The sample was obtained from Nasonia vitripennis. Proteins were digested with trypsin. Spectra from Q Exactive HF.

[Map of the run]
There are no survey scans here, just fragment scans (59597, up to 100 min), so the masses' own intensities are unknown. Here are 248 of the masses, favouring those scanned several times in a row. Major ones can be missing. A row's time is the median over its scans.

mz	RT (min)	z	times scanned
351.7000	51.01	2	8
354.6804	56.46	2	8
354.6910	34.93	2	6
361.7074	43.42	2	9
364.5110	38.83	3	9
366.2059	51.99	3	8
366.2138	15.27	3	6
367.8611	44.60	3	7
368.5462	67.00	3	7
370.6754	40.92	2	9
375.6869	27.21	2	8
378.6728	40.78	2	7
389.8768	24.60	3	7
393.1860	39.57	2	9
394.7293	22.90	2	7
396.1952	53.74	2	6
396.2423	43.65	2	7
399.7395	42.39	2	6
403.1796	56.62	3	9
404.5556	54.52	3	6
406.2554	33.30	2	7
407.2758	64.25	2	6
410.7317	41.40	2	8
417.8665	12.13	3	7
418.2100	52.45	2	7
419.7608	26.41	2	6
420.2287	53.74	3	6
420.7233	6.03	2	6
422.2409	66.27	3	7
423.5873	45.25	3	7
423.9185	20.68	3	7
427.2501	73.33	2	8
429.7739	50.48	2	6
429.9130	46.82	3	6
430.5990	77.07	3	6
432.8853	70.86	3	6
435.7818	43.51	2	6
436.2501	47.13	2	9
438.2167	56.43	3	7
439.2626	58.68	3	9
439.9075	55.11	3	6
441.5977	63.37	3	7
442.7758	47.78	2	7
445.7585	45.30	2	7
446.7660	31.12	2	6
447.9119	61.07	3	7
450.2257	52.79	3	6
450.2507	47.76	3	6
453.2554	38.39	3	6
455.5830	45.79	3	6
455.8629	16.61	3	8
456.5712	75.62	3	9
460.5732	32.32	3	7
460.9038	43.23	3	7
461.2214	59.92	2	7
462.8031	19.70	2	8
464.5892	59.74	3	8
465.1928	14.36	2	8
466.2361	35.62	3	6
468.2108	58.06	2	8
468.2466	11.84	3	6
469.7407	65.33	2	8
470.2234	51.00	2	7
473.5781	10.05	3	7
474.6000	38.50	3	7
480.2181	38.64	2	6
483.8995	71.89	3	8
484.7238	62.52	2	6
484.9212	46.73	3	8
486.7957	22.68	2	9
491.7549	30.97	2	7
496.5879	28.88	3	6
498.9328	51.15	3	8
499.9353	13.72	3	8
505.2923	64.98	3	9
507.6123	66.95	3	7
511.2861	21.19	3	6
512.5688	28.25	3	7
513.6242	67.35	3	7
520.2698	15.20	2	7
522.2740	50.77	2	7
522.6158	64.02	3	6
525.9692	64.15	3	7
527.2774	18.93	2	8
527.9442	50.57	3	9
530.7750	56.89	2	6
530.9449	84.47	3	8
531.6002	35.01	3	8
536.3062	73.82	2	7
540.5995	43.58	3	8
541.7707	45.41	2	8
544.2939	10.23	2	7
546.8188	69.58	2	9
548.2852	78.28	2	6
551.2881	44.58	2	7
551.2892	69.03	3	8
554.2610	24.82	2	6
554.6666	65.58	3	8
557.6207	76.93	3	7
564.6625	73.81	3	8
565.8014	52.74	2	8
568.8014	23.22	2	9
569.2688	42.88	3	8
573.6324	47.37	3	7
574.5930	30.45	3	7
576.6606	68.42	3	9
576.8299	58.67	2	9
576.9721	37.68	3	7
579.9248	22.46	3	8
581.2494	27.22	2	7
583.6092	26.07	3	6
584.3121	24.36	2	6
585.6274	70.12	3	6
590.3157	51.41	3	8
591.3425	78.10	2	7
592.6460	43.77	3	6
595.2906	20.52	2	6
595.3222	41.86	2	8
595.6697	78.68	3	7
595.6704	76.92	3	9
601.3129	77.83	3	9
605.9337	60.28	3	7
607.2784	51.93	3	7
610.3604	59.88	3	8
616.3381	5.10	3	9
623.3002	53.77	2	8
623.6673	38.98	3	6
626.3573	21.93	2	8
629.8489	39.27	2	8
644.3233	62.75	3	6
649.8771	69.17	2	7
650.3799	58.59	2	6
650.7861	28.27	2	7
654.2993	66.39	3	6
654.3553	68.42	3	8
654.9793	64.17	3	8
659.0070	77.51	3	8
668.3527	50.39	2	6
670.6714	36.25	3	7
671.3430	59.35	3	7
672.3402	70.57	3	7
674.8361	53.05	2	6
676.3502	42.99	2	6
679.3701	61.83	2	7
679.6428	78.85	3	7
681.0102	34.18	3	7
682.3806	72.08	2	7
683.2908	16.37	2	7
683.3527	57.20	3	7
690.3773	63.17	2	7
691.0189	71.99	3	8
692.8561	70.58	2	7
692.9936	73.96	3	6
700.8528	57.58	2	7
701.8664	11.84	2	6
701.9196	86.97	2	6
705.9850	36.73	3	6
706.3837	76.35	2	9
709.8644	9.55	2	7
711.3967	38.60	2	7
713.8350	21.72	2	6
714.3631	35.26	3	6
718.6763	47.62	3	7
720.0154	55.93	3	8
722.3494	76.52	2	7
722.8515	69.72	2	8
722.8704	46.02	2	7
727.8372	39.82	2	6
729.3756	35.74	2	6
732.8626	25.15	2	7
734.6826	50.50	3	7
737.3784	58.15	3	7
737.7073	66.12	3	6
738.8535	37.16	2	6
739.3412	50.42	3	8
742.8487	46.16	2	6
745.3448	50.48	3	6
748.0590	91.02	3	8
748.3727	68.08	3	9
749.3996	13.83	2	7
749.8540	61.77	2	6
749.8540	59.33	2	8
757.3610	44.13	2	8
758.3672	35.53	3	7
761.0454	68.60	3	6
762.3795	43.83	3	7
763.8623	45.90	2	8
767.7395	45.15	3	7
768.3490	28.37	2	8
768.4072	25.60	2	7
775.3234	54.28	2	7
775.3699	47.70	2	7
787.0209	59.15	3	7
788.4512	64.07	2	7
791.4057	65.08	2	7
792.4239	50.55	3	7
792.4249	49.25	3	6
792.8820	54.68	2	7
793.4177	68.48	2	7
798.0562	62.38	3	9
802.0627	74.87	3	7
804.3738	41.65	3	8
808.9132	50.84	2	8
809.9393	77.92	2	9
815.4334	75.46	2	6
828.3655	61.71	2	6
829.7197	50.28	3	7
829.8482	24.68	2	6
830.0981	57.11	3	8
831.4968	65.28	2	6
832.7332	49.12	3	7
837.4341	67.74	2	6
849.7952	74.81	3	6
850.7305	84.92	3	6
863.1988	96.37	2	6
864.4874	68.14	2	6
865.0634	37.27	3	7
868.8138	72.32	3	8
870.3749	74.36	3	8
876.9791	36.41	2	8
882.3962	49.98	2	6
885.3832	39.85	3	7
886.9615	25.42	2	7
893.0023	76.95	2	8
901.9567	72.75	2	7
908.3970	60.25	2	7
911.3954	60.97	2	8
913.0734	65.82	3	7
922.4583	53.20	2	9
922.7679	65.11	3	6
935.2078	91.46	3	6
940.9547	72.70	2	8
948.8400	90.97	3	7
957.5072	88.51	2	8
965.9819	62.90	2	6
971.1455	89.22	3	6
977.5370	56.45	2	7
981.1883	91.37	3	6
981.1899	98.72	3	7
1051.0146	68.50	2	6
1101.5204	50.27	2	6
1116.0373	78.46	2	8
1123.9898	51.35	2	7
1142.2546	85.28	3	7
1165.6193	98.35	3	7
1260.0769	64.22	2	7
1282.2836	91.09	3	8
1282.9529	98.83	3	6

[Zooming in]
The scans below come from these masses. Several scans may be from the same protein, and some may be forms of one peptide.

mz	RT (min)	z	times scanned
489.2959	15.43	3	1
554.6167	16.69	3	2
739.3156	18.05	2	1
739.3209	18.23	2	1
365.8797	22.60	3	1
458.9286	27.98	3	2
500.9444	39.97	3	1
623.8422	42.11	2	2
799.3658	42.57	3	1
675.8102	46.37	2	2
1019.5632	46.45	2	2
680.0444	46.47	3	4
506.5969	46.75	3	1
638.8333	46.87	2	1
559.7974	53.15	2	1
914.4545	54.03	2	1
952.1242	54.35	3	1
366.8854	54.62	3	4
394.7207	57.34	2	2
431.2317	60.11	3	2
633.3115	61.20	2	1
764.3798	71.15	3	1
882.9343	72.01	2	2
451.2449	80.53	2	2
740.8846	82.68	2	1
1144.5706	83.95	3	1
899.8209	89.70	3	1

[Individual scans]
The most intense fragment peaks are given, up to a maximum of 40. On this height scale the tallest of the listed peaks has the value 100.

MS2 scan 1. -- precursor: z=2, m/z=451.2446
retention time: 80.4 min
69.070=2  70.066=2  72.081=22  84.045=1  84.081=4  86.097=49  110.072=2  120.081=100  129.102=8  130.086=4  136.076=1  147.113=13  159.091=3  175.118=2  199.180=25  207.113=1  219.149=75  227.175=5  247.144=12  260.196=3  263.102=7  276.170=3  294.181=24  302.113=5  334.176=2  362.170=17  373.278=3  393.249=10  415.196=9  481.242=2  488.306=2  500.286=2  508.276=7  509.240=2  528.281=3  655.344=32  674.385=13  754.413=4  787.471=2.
Annotation: 147.113 -> y1+ +K | 294.181 -> y2+ +F | 393.249 -> y3+ +V | 508.276 -> y4+ +D | 655.344 -> y5+ +F | 754.413 -> y6+ +V | 247.144 -> b2+ +FV | 509.240 -> b4+ +FD | 129.102 -> y1-H2O+ | 130.086 -> y1-NH3+ | 276.170 -> y2-H2O+ | 219.149 -> a2+ | 481.242 -> a4+ | 263.102 -> internal FD | 362.170 -> internal VFD | 72.081 -> immonium V | 84.081 -> immonium K-NH3 | 120.081 -> immonium F
ID: FVFDVFK
Certainty: very likely, 95%
Protein: UDP-N-acetylglucosamine diphosphorylase (100118725, A0A7M7G7M0)
Likely co-fragmented peptide: IIWDLIK, charge 2, m/z 450.78; its peaks: 227.175 -> b2+ | 260.196 -> y2+ | 373.278 -> y3+ | 488.306 -> y4+ | 528.281 -> b4+ | 674.385 -> y5+ | 787.471 -> y6+

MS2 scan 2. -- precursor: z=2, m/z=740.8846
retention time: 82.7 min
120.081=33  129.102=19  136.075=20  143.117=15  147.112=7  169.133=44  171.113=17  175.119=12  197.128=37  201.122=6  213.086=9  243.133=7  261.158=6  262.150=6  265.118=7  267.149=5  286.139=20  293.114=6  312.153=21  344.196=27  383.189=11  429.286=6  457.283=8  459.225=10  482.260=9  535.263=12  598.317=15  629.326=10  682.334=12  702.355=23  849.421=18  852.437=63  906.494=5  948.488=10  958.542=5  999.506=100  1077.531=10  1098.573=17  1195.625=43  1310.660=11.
Annotation: 175.119 -> y1+ +R | 262.150 -> y2+ +S | 535.263 -> y4+ +C[Carbamidomethyl]I | 682.334 -> y5+ +F | 852.437 -> y7+ +LG | 999.506 -> y8+ +F | 1098.573 -> y9+ +V | 1195.625 -> y10+ +P | 598.317 -> y10++ | 1310.660 -> y11+ +D | 171.113 -> b2+ +VA | 286.139 -> b3+ +D | 383.189 -> b4+ +P | 482.260 -> b5+ +V | 629.326 -> b6+ +F | 143.117 -> a2+ | 169.133 -> internal PV-CO | 197.128 -> internal PV | 201.122 -> internal IS | 213.086 -> internal DP | 261.158 -> internal FL | 312.153 -> internal DPV | 344.196 -> internal PVF | 457.283 -> internal PVFL | 459.225 -> internal DPVF | 120.081 -> immonium F
ID: VADPVFLGFC[Carbamidomethyl]ISR
Certainty: near certain, 99%
Protein: UDP-N-acetylglucosamine diphosphorylase (100118725, A0A7M7G7M0)

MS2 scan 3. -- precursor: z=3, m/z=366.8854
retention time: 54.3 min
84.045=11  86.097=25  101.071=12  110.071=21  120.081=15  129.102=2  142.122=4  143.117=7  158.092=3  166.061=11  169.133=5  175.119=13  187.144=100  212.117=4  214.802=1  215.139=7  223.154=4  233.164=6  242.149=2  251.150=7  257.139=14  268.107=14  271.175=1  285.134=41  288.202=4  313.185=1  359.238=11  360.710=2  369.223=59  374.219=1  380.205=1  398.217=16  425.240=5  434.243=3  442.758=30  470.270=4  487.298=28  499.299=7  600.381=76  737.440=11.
Annotation: 175.119 -> y1+ +R | 288.202 -> y2+ +L | 359.238 -> y3+ +A | 487.298 -> y4+ +Q | 600.381 -> y5+ +L | 737.440 -> y6+ +H | 369.223 -> y6++ | 442.758 -> y7++ +F | 499.299 -> y8++ +L | 215.139 -> b2+ +TL | 158.092 -> y1-NH3+ | 271.175 -> y2-NH3+ | 470.270 -> y4-NH3+ | 360.710 -> y6-NH3++ | 434.243 -> y7-NH3++ | 187.144 -> a2+ | 223.154 -> internal HL-CO | 242.149 -> internal LQ | 251.150 -> internal HL | 257.139 -> internal FH-CO | 285.134 -> internal FH | 313.185 -> internal LQA | 398.217 -> internal LFH | 84.045 -> immonium Q-NH3 | 86.097 -> immonium L/I | 101.071 -> immonium Q | 110.071 -> immonium H | 120.081 -> immonium F
ID: TLFHLQALR
Certainty: near certain, 99%
Protein: UDP-N-acetylglucosamine diphosphorylase (100118725, A0A7M7G7M0)

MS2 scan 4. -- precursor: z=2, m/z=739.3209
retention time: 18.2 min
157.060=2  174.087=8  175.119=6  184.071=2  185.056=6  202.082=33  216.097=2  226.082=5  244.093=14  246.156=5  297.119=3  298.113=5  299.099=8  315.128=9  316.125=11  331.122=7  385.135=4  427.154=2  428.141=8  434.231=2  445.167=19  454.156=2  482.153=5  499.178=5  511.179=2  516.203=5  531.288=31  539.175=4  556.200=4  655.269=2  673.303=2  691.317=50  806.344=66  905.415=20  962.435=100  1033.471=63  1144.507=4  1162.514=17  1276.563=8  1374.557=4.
Annotation: 175.119 -> y1+ +R | 246.156 -> y2+ +A | 434.231 -> y4+ +ST | 531.288 -> y5+ +P | 691.317 -> y6+ +C[Carbamidomethyl] | 806.344 -> y7+ +D | 905.415 -> y8+ +V | 962.435 -> y9+ +G | 1033.471 -> y10+ +A | 1162.514 -> y11+ +E | 1276.563 -> y12+ +N | 202.082 -> b2+ +NS | 316.125 -> b3+ +N | 445.167 -> b4+ +E | 516.203 -> b5+ +A | 673.303 -> y6-H2O+ | 1144.507 -> y11-H2O+ | 184.071 -> b2-H2O+ | 185.056 -> b2-NH3+ | 298.113 -> b3-H2O+ | 299.099 -> b3-NH3+ | 427.154 -> b4-H2O+ | 428.141 -> b4-NH3+ | 499.178 -> b5-NH3+ | 556.200 -> b6-NH3+ | 655.269 -> b7-NH3+ | 174.087 -> a2+ | 216.097 -> internal NE-CO | 226.082 -> internal NE-H2O | 244.093 -> internal NE | 297.119 -> internal NEA-H2O | 315.128 -> internal NEA | 331.122 -> internal SNE
ID: NSNEAGVDC[Carbamidomethyl]PSTAR
Certainty: near certain, 99%
Protein: UDP-N-acetylglucosamine diphosphorylase (100118725, A0A7M7G7M0)

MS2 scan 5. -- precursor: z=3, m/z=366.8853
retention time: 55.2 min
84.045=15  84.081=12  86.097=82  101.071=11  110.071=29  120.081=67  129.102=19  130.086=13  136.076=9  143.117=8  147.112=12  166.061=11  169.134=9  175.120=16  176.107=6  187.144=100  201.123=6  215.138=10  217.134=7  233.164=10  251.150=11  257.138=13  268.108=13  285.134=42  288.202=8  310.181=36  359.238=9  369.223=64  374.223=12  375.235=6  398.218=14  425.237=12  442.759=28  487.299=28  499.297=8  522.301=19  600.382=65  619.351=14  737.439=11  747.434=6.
Same precursor as scan 3. Shared peaks include that scan's y2+, y3+, y4+, y5+, y6+, y6++, y7++ and y8++.
Annotation: 175.120 -> y1+ +R | 288.202 -> y2+ +L | 359.238 -> y3+ +A | 487.299 -> y4+ +Q | 600.382 -> y5+ +L | 737.439 -> y6+ +H | 369.223 -> y6++ | 442.759 -> y7++ +F | 499.297 -> y8++ +L | 215.138 -> b2+ +TL | 187.144 -> a2+ | 251.150 -> internal HL | 257.138 -> internal FH-CO | 285.134 -> internal FH | 398.218 -> internal LFH | 84.045 -> immonium Q-NH3 | 86.097 -> immonium L/I | 101.071 -> immonium Q | 110.071 -> immonium H | 120.081 -> immonium F
ID: TLFHLQALR
Certainty: near certain, 99%
Protein: UDP-N-acetylglucosamine diphosphorylase (100118725, A0A7M7G7M0)

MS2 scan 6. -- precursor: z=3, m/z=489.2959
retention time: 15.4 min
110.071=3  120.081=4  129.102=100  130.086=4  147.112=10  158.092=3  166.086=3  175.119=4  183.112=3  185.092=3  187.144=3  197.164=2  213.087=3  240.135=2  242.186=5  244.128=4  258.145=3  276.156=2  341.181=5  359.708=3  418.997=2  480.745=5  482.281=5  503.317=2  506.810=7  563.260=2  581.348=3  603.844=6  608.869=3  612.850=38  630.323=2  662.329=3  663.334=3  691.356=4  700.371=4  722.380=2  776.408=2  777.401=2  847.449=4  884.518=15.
Annotation: 147.112 -> y1+ +K | 276.156 -> y2+ +E | 503.317 -> y4+ +KV | 884.518 -> y8+ | 506.810 -> y9++ +K | 612.850 -> y11++ +PD | 242.186 -> b2+ +IK | 482.281 -> b9++ | 129.102 -> y1-H2O+ | 130.086 -> y1-NH3+ | 258.145 -> y2-H2O+ | 603.844 -> y11-H2O++ | 341.181 -> internal KPD
ID: IKPDKPNGIKVEK
Certainty: near certain, 99%
Protein: UDP-N-acetylglucosamine diphosphorylase (100118725, A0A7M7G7M0)

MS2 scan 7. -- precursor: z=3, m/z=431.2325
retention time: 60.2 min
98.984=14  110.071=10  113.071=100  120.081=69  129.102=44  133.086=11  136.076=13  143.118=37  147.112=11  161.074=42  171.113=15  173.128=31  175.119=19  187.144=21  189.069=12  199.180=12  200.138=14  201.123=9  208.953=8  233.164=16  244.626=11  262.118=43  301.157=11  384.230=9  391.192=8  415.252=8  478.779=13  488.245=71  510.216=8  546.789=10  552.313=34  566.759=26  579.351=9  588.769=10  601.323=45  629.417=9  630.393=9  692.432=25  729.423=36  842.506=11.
Annotation: 175.119 -> y1+ +R | 391.192 -> y3+ +SE | 488.245 -> y4+ +P | 244.626 -> y4++ | 601.323 -> y5+ +L | 729.423 -> y6+ +K | 842.506 -> y7+ +I | 478.779 -> y8++ +N | 552.313 -> y9++ +F | 189.069 -> b2+ +GM | 161.074 -> a2+ | 262.118 -> internal FN | 120.081 -> immonium F
ID: GMFNIKLPSER
Certainty: near certain, 99%
Protein: UDP-N-acetylglucosamine diphosphorylase (100118725, A0A7M7G7M0)

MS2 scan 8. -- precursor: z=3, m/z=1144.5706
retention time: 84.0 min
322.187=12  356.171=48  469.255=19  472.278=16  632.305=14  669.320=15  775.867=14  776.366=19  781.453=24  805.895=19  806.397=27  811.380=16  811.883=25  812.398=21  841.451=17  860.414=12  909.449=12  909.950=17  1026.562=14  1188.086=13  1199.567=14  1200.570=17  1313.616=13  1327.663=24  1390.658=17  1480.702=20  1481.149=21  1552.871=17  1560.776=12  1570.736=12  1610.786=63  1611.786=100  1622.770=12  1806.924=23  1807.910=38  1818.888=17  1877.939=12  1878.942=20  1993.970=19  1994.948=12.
Annotation: 1390.658 -> y13+ | 1560.776 -> y15+ +AV | 1188.086 -> y22++ | 841.451 -> b10+ | 1610.786 -> b17+ | 1611.786 -> b17+ isotope
ID: AGSVLAGDLGNTPQDDVLFAVFAESDGPNNSKPK selected as M+1
Certainty: toss-up, 60%
Protein: Sema domain-containing protein (A0A7M7QRF8), if the peptide is right

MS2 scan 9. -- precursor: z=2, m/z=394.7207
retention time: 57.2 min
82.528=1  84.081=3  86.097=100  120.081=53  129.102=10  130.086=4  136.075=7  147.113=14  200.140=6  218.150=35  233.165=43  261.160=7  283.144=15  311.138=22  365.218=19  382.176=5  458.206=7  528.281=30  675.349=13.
Annotation: no assignments
ID: not identified

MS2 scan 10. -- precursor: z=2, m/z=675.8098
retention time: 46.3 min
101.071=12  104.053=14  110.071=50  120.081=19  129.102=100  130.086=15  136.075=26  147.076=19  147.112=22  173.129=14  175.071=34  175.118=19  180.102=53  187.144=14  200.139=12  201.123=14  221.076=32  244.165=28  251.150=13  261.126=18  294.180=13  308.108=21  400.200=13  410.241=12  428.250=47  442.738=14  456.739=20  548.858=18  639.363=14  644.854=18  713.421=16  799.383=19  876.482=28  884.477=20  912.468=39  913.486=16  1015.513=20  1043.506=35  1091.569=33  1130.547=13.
Annotation: 221.076 -> y2+ +SD | 308.108 -> y3+ +S | 201.123 -> b2+ +SL | 639.363 -> b6+ | 799.383 -> b7+ +C[Carbamidomethyl] | 400.200 -> b7++ | 912.468 -> b8+ +L | 456.739 -> b8++ | 1043.506 -> b9+ +M | 1130.547 -> b10+ +S | 173.129 -> a2+ | 884.477 -> a8+ | 1015.513 -> a9+ | 101.071 -> immonium Q | 104.053 -> immonium M
ID: SLRGPQC[Carbamidomethyl]LMSSD
Certainty: near certain, 99%
Protein: UDP-N-acetylglucosamine diphosphorylase (100118725, A0A7M7G7M0)
Likely co-fragmented peptide: IM[Oxidation]NTYSVVPSPK, charge 2, m/z 676.35; its peaks: 147.112 -> y1+ | 244.165 -> y2+ | 261.126 -> b2+ | 428.250 -> y4+ | 713.421 -> y7+ | 876.482 -> y8+ | 1091.569 -> y10+

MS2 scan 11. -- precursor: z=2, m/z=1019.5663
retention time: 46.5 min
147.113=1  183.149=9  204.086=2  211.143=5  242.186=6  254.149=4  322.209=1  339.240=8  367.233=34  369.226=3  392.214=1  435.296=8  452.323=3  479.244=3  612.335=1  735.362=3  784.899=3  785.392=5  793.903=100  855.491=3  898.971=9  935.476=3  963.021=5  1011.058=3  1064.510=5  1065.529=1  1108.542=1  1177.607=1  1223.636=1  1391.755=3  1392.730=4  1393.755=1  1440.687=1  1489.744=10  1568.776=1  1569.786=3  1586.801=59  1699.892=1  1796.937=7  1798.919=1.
Annotation: 147.113 -> y1+ +K | 392.214 -> y4+ +SSA | 479.244 -> y5+ +S | 735.362 -> y7+ +QQ | 935.476 -> y9+ +SI | 1177.607 -> y11+ +IE | 1489.744 -> y14+ +PNT | 1586.801 -> y15+ +P | 793.903 -> y15++ | 1699.892 -> y16+ +I | 1796.937 -> y17+ +P | 898.971 -> y17++ | 963.021 -> y18++ +K | 242.186 -> b2+ +IK | 339.240 -> b3+ +P | 452.323 -> b4+ +I | 1568.776 -> y15-H2O+ | 1569.786 -> y15-NH3+ | 784.899 -> y15-H2O++ | 785.392 -> y15-NH3++ | 322.209 -> b3-NH3+ | 435.296 -> b4-NH3+ | 183.149 -> internal PI-CO | 211.143 -> internal PI
ID: IKPIPPNTIESIQQSSSAK
Certainty: near certain, 99%
Protein: UDP-N-acetylglucosamine diphosphorylase (100118725, A0A7M7G7M0)

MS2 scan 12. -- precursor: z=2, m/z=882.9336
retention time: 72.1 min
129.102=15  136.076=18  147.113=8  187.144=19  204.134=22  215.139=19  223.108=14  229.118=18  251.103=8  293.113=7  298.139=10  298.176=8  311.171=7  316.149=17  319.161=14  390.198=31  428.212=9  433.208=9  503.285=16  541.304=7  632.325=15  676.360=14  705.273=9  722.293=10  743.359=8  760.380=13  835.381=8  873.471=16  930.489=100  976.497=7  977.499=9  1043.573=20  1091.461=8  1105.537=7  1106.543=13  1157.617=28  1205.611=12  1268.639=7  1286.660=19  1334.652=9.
Annotation: 147.113 -> y1+ +K | 204.134 -> y2+ +G | 319.161 -> y3+ +D | 390.198 -> y4+ +A | 503.285 -> y5+ +I | 632.325 -> y6+ +E | 760.380 -> y7+ +Q | 873.471 -> y8+ +L | 930.489 -> y9+ +G | 1043.573 -> y10+ +I | 1157.617 -> y11+ +N | 1286.660 -> y12+ +E | 229.118 -> b2+ +LD | 316.149 -> b3+ +S | 722.293 -> b6+ +YEN | 835.381 -> b7+ +I | 129.102 -> y1-H2O+ | 743.359 -> y7-NH3+ | 1268.639 -> y12-H2O+ | 298.139 -> b3-H2O+ | 705.273 -> b6-NH3+ | 223.108 -> internal SY-CO | 251.103 -> internal SY | 293.113 -> internal YE | 428.212 -> internal GLQE | 136.076 -> immonium Y
ID: LDSYENIGLQEIADGK
Certainty: near certain, 99%
Protein: UDP-N-acetylglucosamine diphosphorylase (100118725, A0A7M7G7M0)

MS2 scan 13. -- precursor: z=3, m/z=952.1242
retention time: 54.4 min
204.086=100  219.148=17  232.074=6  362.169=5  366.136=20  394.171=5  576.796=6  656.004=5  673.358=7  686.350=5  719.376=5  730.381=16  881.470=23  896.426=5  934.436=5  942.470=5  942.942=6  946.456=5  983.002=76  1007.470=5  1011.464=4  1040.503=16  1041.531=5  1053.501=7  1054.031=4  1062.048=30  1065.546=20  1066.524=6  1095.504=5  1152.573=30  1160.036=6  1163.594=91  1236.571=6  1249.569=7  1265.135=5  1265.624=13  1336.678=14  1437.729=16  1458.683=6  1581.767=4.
Annotation: 673.358 -> y7+ | 730.381 -> y8+ +G | 1065.546 -> y11+ +PTH | 1152.573 -> y12+ +S | 576.796 -> y12++ | 1336.678 -> y14+ +AI | 1437.729 -> y15+ +T | 719.376 -> y15++ | 881.470 -> y18++ +PNI | 362.169 -> b3+ +FVD | 686.350 -> b6+ +PNI | 1041.531 -> b10-NH3+ | 219.148 -> a2+ | 204.086 -> ox HexNAc | 366.136 -> ox HexHexNAc | 1062.048 -> Y0++ | 1163.594 -> Y1++ | 1265.135 -> Y2++
ID: FVDPN[Glycan:HexNAc2Hex2]ITAISPTHGPVSGGTR selected as M+1
Certainty: very likely, 90%
Protein: Sema domain-containing protein (A0A7M7QRF8)

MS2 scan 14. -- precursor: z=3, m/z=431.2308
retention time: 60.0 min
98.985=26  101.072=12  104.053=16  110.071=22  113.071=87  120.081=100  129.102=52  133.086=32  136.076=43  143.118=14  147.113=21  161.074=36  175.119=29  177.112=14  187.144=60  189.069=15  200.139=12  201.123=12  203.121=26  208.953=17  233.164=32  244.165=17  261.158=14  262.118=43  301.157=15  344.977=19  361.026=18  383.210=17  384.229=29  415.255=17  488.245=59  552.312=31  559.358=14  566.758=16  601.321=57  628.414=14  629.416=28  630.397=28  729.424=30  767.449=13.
Same precursor as scan 7 and at about the same time. Shared peaks include that scan's b2+, y1+, y4+, y6+ and y9++.
Annotation: 175.119 -> y1+ +R | 488.245 -> y4+ +PSE | 729.424 -> y6+ +KL | 552.312 -> y9++ +FNI | 189.069 -> b2+ +GM | 161.074 -> a2+ | 104.053 -> immonium M | 120.081 -> immonium F
ID: GMFNIKLPSER
Certainty: near certain, 99%
Protein: UDP-N-acetylglucosamine diphosphorylase (100118725, A0A7M7G7M0)

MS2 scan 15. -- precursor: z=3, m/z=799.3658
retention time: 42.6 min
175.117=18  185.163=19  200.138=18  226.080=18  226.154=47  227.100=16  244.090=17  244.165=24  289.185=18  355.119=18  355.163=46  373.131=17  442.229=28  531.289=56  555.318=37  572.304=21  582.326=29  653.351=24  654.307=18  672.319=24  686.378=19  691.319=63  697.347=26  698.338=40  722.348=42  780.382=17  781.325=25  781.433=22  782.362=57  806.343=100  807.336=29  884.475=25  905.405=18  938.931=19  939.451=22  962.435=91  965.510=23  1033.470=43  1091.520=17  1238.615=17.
Compared with scan 4, the neutral mass is about 918.45 Da heavier. The peaks in common include scan 4's y1+, y5+, y6+, y7+, y8+, y9+ and y10+.
Annotation: 175.117 -> y1+ +R | 531.289 -> y5+ | 691.319 -> y6+ +C[Carbamidomethyl] | 806.343 -> y7+ +D | 905.405 -> y8+ +V | 962.435 -> y9+ +G | 1033.470 -> y10+ +A | 938.931 -> y18++ | 244.090 -> b2+ +EN | 373.131 -> b3+ +E | 226.080 -> b2-H2O+ | 355.119 -> b3-H2O+
ID: ENEFSALKNSNEAGVDC[Carbamidomethyl]PSTAR
Certainty: very likely, 90%
Protein: UDP-N-acetylglucosamine diphosphorylase (100118725, A0A7M7G7M0)

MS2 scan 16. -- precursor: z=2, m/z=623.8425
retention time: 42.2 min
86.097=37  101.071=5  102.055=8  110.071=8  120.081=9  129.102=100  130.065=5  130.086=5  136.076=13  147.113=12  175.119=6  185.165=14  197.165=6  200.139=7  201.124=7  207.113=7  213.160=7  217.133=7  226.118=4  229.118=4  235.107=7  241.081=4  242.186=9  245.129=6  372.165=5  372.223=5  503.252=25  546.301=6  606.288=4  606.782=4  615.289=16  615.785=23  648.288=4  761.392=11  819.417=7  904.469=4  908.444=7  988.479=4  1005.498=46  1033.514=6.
Annotation: 147.113 -> y1+ +K | 648.288 -> y6+ | 908.444 -> y8+ +FL | 1005.498 -> y9+ +P | 503.252 -> y9++ | 242.186 -> b2+ +KI | 129.102 -> y1-H2O+ | 130.086 -> y1-NH3+ | 988.479 -> y9-NH3+ | 86.097 -> immonium L/I | 102.055 -> immonium E | 120.081 -> immonium F
ID: KIPFLNESGNK
Certainty: near certain, 99%
Protein: UDP-N-acetylglucosamine diphosphorylase (100118725, A0A7M7G7M0)

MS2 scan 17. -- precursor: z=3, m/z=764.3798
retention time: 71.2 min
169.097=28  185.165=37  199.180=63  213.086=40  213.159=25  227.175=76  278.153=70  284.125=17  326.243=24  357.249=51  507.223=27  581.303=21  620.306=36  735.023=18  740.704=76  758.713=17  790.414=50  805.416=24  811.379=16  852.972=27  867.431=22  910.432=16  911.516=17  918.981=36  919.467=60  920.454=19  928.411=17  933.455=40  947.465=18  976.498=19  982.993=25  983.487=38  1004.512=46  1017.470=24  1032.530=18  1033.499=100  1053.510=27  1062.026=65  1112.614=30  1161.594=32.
Annotation: 278.153 -> y2+ +MK | 507.223 -> y4+ +ND | 620.306 -> y5+ +I | 790.414 -> y7+ +GI | 1033.499 -> y9+ +NE | 1161.594 -> y10+ +K | 581.303 -> y10++ | 805.416 -> y14++ | 918.981 -> y17++ +GGL | 1004.512 -> y19++ +GN | 1062.026 -> y20++ +D | 740.704 -> y21+++ +P | 169.097 -> b2+ +AP | 284.125 -> b3+ +D | 1017.470 -> b11+ | 1053.510 -> y20-NH3++ | 928.411 -> b10-H2O+ | 758.713 -> p-NH3+++ | 199.180 -> internal II-CO | 213.086 -> internal PD | 227.175 -> internal II
ID: APDGNGGLYTALKNEGIINDMK
Certainty: near certain, 99%
Protein: UDP-N-acetylglucosamine diphosphorylase (100118725, A0A7M7G7M0)

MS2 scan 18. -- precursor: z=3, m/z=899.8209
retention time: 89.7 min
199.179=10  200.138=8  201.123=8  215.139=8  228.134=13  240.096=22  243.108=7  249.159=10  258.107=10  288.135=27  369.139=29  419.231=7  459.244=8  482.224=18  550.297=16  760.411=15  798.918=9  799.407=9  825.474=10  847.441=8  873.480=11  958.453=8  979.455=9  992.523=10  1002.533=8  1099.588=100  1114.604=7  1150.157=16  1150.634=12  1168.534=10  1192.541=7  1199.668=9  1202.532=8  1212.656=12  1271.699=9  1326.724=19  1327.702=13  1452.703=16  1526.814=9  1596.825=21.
Annotation: 459.244 -> y3+ +FHR | 760.411 -> y6+ +TSI | 873.480 -> y7+ +I | 1002.533 -> y8+ +E | 1099.588 -> y9+ +P | 550.297 -> y9++ | 1212.656 -> y10+ +I | 1326.724 -> y11+ +N | 1526.814 -> y13+ +SL | 992.523 -> y17++ | 258.107 -> b2+ +EQ | 1596.825 -> b14+ | 240.096 -> b2-H2O+ | 369.139 -> b3-H2O+ | 482.224 -> b4-H2O+ | 200.138 -> internal LN-CO | 201.123 -> internal SL | 215.139 -> internal LT | 228.134 -> internal LN
ID: EQELLVNELTSLNIPEITSIFHR selected as M+2
Certainty: very likely, 90%
Protein: UDP-N-acetylglucosamine diphosphorylase (100118725, A0A7M7G7M0)

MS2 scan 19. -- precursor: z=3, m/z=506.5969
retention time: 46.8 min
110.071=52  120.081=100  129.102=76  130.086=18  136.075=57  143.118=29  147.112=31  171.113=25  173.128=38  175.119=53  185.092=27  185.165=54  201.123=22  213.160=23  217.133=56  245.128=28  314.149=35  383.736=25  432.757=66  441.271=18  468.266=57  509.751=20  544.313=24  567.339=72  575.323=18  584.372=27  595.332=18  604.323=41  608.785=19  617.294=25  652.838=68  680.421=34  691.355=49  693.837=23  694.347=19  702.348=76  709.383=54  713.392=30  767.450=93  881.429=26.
Annotation: 175.119 -> y1+ +R | 881.429 -> y7+ | 509.751 -> y8++ +H | 617.294 -> y10++ +TN | 702.348 -> y12++ +GI | 171.113 -> b2+ +IG | 608.785 -> y10-NH3++ | 693.837 -> y12-NH3++ | 143.118 -> a2+ | 110.071 -> immonium H | 136.075 -> immonium Y
ID: IGITNHDEYSLVR selected as M+1
Certainty: very likely, 85%
Protein: Talin-1 (A0A7M7H5R8)

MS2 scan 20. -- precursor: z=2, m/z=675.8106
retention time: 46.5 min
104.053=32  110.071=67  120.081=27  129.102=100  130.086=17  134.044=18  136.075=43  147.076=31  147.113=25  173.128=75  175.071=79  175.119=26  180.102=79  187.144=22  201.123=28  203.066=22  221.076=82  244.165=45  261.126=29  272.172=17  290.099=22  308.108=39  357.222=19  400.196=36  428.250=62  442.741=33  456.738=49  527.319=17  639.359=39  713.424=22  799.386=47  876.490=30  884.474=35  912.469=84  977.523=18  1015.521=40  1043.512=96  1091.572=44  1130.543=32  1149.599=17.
The same precursor as scan 10 and at about the same time. The peaks in common include that scan's b7+, b7++, b8+, b8++, b9+, b10+, y2+ and y3+.
Annotation: 134.044 -> y1+ +D | 221.076 -> y2+ +S | 308.108 -> y3+ +S | 201.123 -> b2+ +SL | 357.222 -> b3+ +R | 639.359 -> b6+ +GPQ | 799.386 -> b7+ +C[Carbamidomethyl] | 400.196 -> b7++ | 912.469 -> b8+ +L | 456.738 -> b8++ | 1043.512 -> b9+ +M | 1130.543 -> b10+ +S | 203.066 -> y2-H2O+ | 290.099 -> y3-H2O+ | 173.128 -> a2+ | 884.474 -> a8+ | 1015.521 -> a9+ | 147.076 -> internal SS-CO | 175.071 -> internal SS | 104.053 -> immonium M
ID: SLRGPQC[Carbamidomethyl]LMSSD
Certainty: near certain, 99%
Protein: UDP-N-acetylglucosamine diphosphorylase (100118725, A0A7M7G7M0)
Likely co-fragmented peptide: IM[Oxidation]NTYSVVPSPK, charge 2, m/z 676.35; its peaks: 147.113 -> y1+ | 244.165 -> y2+ | 261.126 -> b2+ | 428.250 -> y4+ | 527.319 -> y5+ | 977.523 -> y9+ | 1091.572 -> y10+

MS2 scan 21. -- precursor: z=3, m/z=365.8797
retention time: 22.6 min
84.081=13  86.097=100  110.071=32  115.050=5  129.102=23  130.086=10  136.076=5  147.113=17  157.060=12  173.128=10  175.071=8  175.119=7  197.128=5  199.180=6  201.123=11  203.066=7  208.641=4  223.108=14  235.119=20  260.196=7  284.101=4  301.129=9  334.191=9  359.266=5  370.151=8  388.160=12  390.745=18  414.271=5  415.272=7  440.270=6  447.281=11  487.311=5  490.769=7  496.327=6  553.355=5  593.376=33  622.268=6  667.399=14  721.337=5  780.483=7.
Annotation: 175.119 -> y1+ +R | 440.270 -> y3+ +HK | 553.355 -> y4+ +L | 667.399 -> y5+ +N | 780.483 -> y6+ +L | 390.745 -> y6++ | 447.281 -> y7++ +I | 203.066 -> b2+ +SD | 175.071 -> a2+ | 84.081 -> immonium K-NH3 | 86.097 -> immonium L/I | 110.071 -> immonium H
ID: SDILNLHKR
Certainty: near certain, 99%
Protein: UDP-N-acetylglucosamine diphosphorylase (100118725, A0A7M7G7M0)

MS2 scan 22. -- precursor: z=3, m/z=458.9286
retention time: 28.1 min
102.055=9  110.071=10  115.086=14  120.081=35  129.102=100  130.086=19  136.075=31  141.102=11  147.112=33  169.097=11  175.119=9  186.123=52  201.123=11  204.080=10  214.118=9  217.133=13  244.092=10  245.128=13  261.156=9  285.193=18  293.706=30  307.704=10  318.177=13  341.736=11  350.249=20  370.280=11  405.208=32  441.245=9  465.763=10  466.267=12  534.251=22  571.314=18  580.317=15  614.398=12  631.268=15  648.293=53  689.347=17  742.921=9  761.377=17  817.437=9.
Relative to scan 16, this peptide measures about 128.09 Da heavier. Shared peaks include scan 16's y1+ and y6+. Shifted by that mass: that scan's b2+ to 370.280 (b3+ here).
Annotation: 147.112 -> y1+ +K | 261.156 -> y2+ +N | 318.177 -> y3+ +G | 405.208 -> y4+ +S | 534.251 -> y5+ +E | 648.293 -> y6+ +N | 761.377 -> y7+ +L | 129.102 -> b2++ +KK | 370.280 -> b3+ +I | 614.398 -> b5+ +PF | 307.704 -> b5++ | 130.086 -> y1-NH3+ | 631.268 -> y6-NH3+ | 217.133 -> internal PF-CO | 244.092 -> internal NE | 245.128 -> internal PF | 102.055 -> immonium E | 120.081 -> immonium F
ID: KKIPFLNESGNK
Certainty: near certain, 99%
Protein: UDP-N-acetylglucosamine diphosphorylase (100118725, A0A7M7G7M0)

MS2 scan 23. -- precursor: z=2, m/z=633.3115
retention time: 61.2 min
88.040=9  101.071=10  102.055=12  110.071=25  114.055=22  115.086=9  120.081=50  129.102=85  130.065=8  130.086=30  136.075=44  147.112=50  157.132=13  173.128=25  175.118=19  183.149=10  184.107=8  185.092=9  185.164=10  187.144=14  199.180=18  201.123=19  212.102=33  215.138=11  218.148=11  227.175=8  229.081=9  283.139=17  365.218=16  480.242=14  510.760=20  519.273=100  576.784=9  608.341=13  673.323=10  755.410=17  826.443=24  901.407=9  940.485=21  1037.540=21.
Annotation: 147.112 -> y1+ +K | 218.148 -> y2+ +A | 365.218 -> y3+ +F | 480.242 -> y4+ +D | 608.341 -> y5+ +K | 755.410 -> y6+ +F | 826.443 -> y7+ +A | 940.485 -> y8+ +N | 1037.540 -> y9+ +P | 519.273 -> y9++ | 576.784 -> y10++ +D | 114.055 -> b1+ +[Acetyl]-A | 229.081 -> b2+ +D | 901.407 -> b8+ | 129.102 -> y1-H2O+ | 130.086 -> y1-NH3+ | 201.123 -> y2-NH3+ | 510.760 -> y9-NH3++ | 184.107 -> internal PN-CO | 212.102 -> internal PN | 283.139 -> internal PNA | 88.040 -> immonium D | 120.081 -> immonium F
ID: [Acetyl]-ADPNAFKDFAK
Certainty: near certain, 99%
Protein: Aromatic-L-amino-acid decarboxylase (100119990, A0A7M7G4B6)

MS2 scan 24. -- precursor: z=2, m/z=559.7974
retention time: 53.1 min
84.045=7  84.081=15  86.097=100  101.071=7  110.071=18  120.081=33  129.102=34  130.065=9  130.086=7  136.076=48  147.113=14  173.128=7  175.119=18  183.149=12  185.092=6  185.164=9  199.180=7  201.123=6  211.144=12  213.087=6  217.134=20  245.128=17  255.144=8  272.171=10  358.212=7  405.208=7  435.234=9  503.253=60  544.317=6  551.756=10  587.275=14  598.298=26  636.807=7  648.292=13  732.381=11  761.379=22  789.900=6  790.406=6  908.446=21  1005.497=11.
Compared with scan 16, this peptide measures about 128.09 Da lighter. The peaks in common include that scan's y1+, y6+, y8+, y9+ and y9++.
Annotation: 147.113 -> y1+ +K | 405.208 -> y4+ +SGN | 648.292 -> y6+ +NE | 761.379 -> y7+ +L | 908.446 -> y8+ +F | 1005.497 -> y9+ +P | 503.253 -> y9++ | 211.144 -> b2+ +IP | 358.212 -> b3+ +F | 129.102 -> y1-H2O+ | 130.086 -> y1-NH3+ | 183.149 -> a2+ | 217.134 -> internal PF-CO | 245.128 -> internal PF | 84.045 -> immonium E-H2O | 84.081 -> immonium K-NH3 | 86.097 -> immonium L/I | 120.081 -> immonium F
ID: IPFLNESGNK
Certainty: near certain, 99%
Protein: UDP-N-acetylglucosamine diphosphorylase (100118725, A0A7M7G7M0)

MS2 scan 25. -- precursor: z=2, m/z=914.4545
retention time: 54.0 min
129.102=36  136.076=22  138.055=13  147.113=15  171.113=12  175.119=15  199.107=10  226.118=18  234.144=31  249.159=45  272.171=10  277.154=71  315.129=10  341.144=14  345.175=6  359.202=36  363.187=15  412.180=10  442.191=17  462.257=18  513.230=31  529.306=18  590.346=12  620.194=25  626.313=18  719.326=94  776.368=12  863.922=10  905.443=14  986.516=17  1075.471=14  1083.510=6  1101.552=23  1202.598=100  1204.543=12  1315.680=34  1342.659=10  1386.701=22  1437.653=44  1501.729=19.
Annotation: 175.119 -> y1+ +R | 272.171 -> y2+ +P | 359.202 -> y3+ +S | 529.306 -> y5+ +AV | 986.516 -> y9+ | 1101.552 -> y10+ +D | 1202.598 -> y11+ +T | 1315.680 -> y12+ +I | 1386.701 -> y13+ +A | 1501.729 -> y14+ +D | 863.922 -> y16++ +PQ | 199.107 -> b2+ +TP | 442.191 -> b4+ +QD | 513.230 -> b5+ +A | 626.313 -> b6+ +I | 171.113 -> a2+ | 905.443 -> p-H2O++ | 226.118 -> internal PQ | 315.129 -> internal QDA | 341.144 -> internal PQD | 412.180 -> internal PQDA
ID: TPQDAITDNTEIAVSPR
Certainty: near certain, 99%
Protein: RING-type E3 ubiquitin transferase (A0A7M7GH10)

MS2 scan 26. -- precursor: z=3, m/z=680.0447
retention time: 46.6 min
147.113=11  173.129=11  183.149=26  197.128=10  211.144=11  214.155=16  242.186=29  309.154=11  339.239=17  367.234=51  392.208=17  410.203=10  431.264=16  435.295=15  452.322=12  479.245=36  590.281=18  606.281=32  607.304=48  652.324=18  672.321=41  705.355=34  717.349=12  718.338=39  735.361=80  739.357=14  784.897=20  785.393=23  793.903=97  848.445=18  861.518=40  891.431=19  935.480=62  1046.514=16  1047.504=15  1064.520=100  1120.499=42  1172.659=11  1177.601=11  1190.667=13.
Same neutral mass as scan 11, in a different charge state and at about the same time. Shared peaks include that scan's b3+, b4+, y1+, y5+, y7+, y9+, y11+ and y15++.
Annotation: 147.113 -> y1+ +K | 479.245 -> y5+ | 607.304 -> y6+ +Q | 735.361 -> y7+ +Q | 848.445 -> y8+ +I | 935.480 -> y9+ +S | 1064.520 -> y10+ +E | 1177.601 -> y11+ +I | 793.903 -> y15++ | 242.186 -> b2+ +IK | 339.239 -> b3+ +P | 452.322 -> b4+ +I | 861.518 -> b8+ | 431.264 -> b8++ | 1190.667 -> b11+ +IES | 590.281 -> y6-NH3+ | 717.349 -> y7-H2O+ | 718.338 -> y7-NH3+ | 1046.514 -> y10-H2O+ | 784.897 -> y15-H2O++ | 785.393 -> y15-NH3++ | 435.295 -> b4-NH3+ | 1172.659 -> b11-H2O+ | 183.149 -> internal PI-CO | 211.144 -> internal PI | 309.154 -> internal PPN | 410.203 -> internal PPNT
ID: IKPIPPNTIESIQQSSSAK
Certainty: near certain, 99%
Protein: UDP-N-acetylglucosamine diphosphorylase (100118725, A0A7M7G7M0)

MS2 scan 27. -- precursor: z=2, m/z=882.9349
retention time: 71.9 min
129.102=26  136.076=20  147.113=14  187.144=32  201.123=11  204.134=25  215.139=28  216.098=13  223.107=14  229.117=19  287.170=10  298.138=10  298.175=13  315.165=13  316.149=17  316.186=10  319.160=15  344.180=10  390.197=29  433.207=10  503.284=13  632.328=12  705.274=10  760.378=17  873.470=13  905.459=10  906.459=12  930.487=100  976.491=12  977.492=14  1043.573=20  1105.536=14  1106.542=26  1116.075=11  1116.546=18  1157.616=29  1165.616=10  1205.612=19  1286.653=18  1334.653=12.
Same precursor as scan 12 and at about the same time. The peaks in common include that scan's y5+, y6+, y7+, y8+, y9+, y10+, y11+ and y12+.
Annotation: 147.113 -> y1+ +K | 204.134 -> y2+ +G | 319.160 -> y3+ +D | 390.197 -> y4+ +A | 503.284 -> y5+ +I | 632.328 -> y6+ +E | 760.378 -> y7+ +Q | 873.470 -> y8+ +L | 930.487 -> y9+ +G | 1043.573 -> y10+ +I | 1157.616 -> y11+ +N | 1286.653 -> y12+ +E | 229.117 -> b2+ +LD | 316.149 -> b3+ +S | 129.102 -> y1-H2O+ | 298.138 -> b3-H2O+ | 705.274 -> b6-NH3+ | 201.123 -> a2+ | 136.076 -> immonium Y
ID: LDSYENIGLQEIADGK
Certainty: near certain, 99%
Protein: UDP-N-acetylglucosamine diphosphorylase (100118725, A0A7M7G7M0)
Likely co-fragmented peptide: TITLEVEASDTIENVK, charge 2, m/z 881.46; its peaks: 215.139 -> b2+ | 316.186 -> b3+ | 905.459 -> y8+ | 976.491 -> y9+ | 1105.536 -> y10+

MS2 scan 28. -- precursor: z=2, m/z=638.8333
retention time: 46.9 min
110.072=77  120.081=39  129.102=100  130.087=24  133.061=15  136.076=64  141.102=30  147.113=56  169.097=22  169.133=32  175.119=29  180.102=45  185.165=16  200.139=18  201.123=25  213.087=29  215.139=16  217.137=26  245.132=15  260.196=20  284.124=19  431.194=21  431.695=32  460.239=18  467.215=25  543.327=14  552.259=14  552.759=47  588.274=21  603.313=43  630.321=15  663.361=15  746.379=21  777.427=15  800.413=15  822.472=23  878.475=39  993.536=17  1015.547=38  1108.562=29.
Annotation: 147.113 -> y1+ +K | 260.196 -> y2+ +L | 822.472 -> y8+ | 993.536 -> y10+ +GN | 1108.562 -> y11+ +D | 603.313 -> y12++ +P | 169.097 -> b2+ +AP | 284.124 -> b3+ +D | 129.102 -> y1-H2O+ | 130.087 -> y1-NH3+ | 141.102 -> a2+ | 630.321 -> p-NH3++ | 136.076 -> immonium Y
ID: APDGNGGLYTALK
Certainty: near certain, 99%
Protein: UDP-N-acetylglucosamine diphosphorylase (100118725, A0A7M7G7M0)

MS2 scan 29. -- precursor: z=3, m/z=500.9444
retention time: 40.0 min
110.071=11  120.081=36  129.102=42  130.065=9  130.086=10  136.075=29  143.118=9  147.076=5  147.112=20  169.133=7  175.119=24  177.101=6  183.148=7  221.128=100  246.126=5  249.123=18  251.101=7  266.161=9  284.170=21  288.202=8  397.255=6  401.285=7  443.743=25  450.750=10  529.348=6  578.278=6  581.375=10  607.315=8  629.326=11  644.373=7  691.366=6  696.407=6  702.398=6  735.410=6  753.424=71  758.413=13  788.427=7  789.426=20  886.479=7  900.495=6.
Annotation: 175.119 -> y1+ +R | 288.202 -> y2+ +L | 401.285 -> y3+ +L | 529.348 -> y4+ +Q | 644.373 -> y5+ +D | 758.413 -> y6+ +N | 629.326 -> b6+
ID: LKGSNELNDQLLR selected as M+1
Certainty: very likely, 90%
Protein: Aromatic-L-amino-acid decarboxylase (100119990, A0A7M7G4B6)

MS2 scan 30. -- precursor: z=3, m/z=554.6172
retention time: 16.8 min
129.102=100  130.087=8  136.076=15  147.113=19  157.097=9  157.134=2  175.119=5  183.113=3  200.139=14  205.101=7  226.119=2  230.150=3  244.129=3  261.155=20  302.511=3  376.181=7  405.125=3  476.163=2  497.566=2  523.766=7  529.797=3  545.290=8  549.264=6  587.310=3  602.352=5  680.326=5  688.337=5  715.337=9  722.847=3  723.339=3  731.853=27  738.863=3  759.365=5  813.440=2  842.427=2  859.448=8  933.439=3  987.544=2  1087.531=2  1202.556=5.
Annotation: 147.113 -> y1+ +K | 261.155 -> y2+ +N | 376.181 -> y3+ +D | 602.352 -> y5+ +LI | 859.448 -> y7+ +EQ | 987.544 -> y8+ +K | 529.797 -> y9++ +A | 587.310 -> y10++ +D | 688.337 -> y12++ +SD | 731.853 -> y13++ +S | 200.139 -> b2+ +AK | 129.102 -> y1-H2O+ | 130.087 -> y1-NH3+ | 244.129 -> y2-NH3+ | 842.427 -> y7-NH3+ | 722.847 -> y13-H2O++ | 723.339 -> y13-NH3++ | 183.113 -> b2-NH3+ | 405.125 -> internal SSDD
ID: AKSSDDAKEQLIDNK
Certainty: near certain, 99%
Protein: UDP-N-acetylglucosamine diphosphorylase (100118725, A0A7M7G7M0)

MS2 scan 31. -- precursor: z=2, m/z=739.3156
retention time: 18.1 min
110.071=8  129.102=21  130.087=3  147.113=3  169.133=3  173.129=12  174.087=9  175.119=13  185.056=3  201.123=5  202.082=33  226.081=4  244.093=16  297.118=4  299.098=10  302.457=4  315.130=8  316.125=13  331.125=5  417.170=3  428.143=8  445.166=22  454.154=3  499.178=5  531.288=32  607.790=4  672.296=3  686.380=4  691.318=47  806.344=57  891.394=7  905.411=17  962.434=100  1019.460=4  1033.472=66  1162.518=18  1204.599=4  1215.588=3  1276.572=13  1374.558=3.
The same precursor as scan 4 and at about the same time. The peaks in common include that scan's y1+, y5+, y6+, y7+, y8+, y9+, y10+ and y11+.
Annotation: 175.119 -> y1+ +R | 531.288 -> y5+ | 691.318 -> y6+ +C[Carbamidomethyl] | 806.344 -> y7+ +D | 905.411 -> y8+ +V | 962.434 -> y9+ +G | 1033.472 -> y10+ +A | 1162.518 -> y11+ +E | 202.082 -> b2+ +NS | 316.125 -> b3+ +N | 445.166 -> b4+ +E | 672.296 -> b7+ +AGV | 185.056 -> b2-NH3+ | 299.098 -> b3-NH3+ | 428.143 -> b4-NH3+ | 499.178 -> b5-NH3+ | 174.087 -> a2+ | 417.170 -> a4+ | 226.081 -> internal NE-H2O | 244.093 -> internal NE | 297.118 -> internal NEA-H2O | 315.130 -> internal NEA | 331.125 -> internal SNE
ID: NSNEAGVDC[Carbamidomethyl]PSTAR
Certainty: very likely, 90%
Protein: UDP-N-acetylglucosamine diphosphorylase (100118725, A0A7M7G7M0)

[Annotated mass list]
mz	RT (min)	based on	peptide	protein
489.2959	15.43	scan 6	IKPDKPNGIKVEK	UDP-N-acetylglucosamine diphosphorylase (A0A7M7G7M0)
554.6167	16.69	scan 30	AKSSDDAKEQLIDNK	UDP-N-acetylglucosamine diphosphorylase (A0A7M7G7M0)
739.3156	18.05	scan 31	NSNEAGVDC[Carbamidomethyl]PSTAR	UDP-N-acetylglucosamine diphosphorylase (A0A7M7G7M0)
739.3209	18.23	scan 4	NSNEAGVDC[Carbamidomethyl]PSTAR	UDP-N-acetylglucosamine diphosphorylase (A0A7M7G7M0)
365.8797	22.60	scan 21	SDILNLHKR	UDP-N-acetylglucosamine diphosphorylase (A0A7M7G7M0)
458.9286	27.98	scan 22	KKIPFLNESGNK	UDP-N-acetylglucosamine diphosphorylase (A0A7M7G7M0)
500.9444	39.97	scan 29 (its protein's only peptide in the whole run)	LKGSNELNDQLLR selected as M+1	Aromatic-L-amino-acid decarboxylase (A0A7M7G4B6) (rests on one peptide)
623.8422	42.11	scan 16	KIPFLNESGNK	UDP-N-acetylglucosamine diphosphorylase (A0A7M7G7M0)
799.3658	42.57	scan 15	ENEFSALKNSNEAGVDC[Carbamidomethyl]PSTAR	UDP-N-acetylglucosamine diphosphorylase (A0A7M7G7M0)
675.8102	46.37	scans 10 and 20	SLRGPQC[Carbamidomethyl]LMSSD	UDP-N-acetylglucosamine diphosphorylase (A0A7M7G7M0)
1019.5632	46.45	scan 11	IKPIPPNTIESIQQSSSAK	UDP-N-acetylglucosamine diphosphorylase (A0A7M7G7M0)
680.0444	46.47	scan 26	IKPIPPNTIESIQQSSSAK	UDP-N-acetylglucosamine diphosphorylase (A0A7M7G7M0)
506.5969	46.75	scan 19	IGITNHDEYSLVR selected as M+1	Talin-1 (A0A7M7H5R8)
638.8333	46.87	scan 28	APDGNGGLYTALK	UDP-N-acetylglucosamine diphosphorylase (A0A7M7G7M0)
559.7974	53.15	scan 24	IPFLNESGNK	UDP-N-acetylglucosamine diphosphorylase (A0A7M7G7M0)
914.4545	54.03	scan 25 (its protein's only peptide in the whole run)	TPQDAITDNTEIAVSPR	RING-type E3 ubiquitin transferase (A0A7M7GH10) (rests on one peptide)
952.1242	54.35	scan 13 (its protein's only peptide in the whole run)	FVDPN[Glycan:HexNAc2Hex2]ITAISPTHGPVSGGTR selected as M+1	Sema domain-containing protein (A0A7M7QRF8) (rests on one peptide)
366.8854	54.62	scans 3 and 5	TLFHLQALR	UDP-N-acetylglucosamine diphosphorylase (A0A7M7G7M0)
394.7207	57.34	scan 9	unknown	-
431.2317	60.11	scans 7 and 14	GMFNIKLPSER	UDP-N-acetylglucosamine diphosphorylase (A0A7M7G7M0)
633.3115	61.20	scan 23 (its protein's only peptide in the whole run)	[Acetyl]-ADPNAFKDFAK	Aromatic-L-amino-acid decarboxylase (A0A7M7G4B6) (rests on one peptide)
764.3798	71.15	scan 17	APDGNGGLYTALKNEGIINDMK	UDP-N-acetylglucosamine diphosphorylase (A0A7M7G7M0)
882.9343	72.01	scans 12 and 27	LDSYENIGLQEIADGK	UDP-N-acetylglucosamine diphosphorylase (A0A7M7G7M0)
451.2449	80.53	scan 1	FVFDVFK	UDP-N-acetylglucosamine diphosphorylase (A0A7M7G7M0)
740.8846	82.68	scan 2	VADPVFLGFC[Carbamidomethyl]ISR	UDP-N-acetylglucosamine diphosphorylase (A0A7M7G7M0)
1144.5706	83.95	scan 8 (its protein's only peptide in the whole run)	AGSVLAGDLGNTPQDDVLFAVFAESDGPNNSKPK selected as M+1 (uncertain)	Sema domain-containing protein (A0A7M7QRF8), if the peptide is right (rests on one peptide)
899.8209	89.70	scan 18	EQELLVNELTSLNIPEITSIFHR selected as M+2	UDP-N-acetylglucosamine diphosphorylase (A0A7M7G7M0)

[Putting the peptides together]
- Scans 1, 2, 3, 4, 5, 6, 7, 10, 11, 12, 14, 15, 16, 17, 18, 20, 21, 22, 24, 26, 27, 28, 30 and 31: 18 peptides of UDP-N-acetylglucosamine diphosphorylase (100118725, A0A7M7G7M0). These scans cover residues 29-101, 122-141, 218-239, 258-270, 355-386, 399-429 and 464-475 of its 475 residues.
- Scans 23 and 29: 2 peptides of Aromatic-L-amino-acid decarboxylase (100119990, A0A7M7G4B6). These scans cover residues 2-12 and 412-424 of its 481 residues.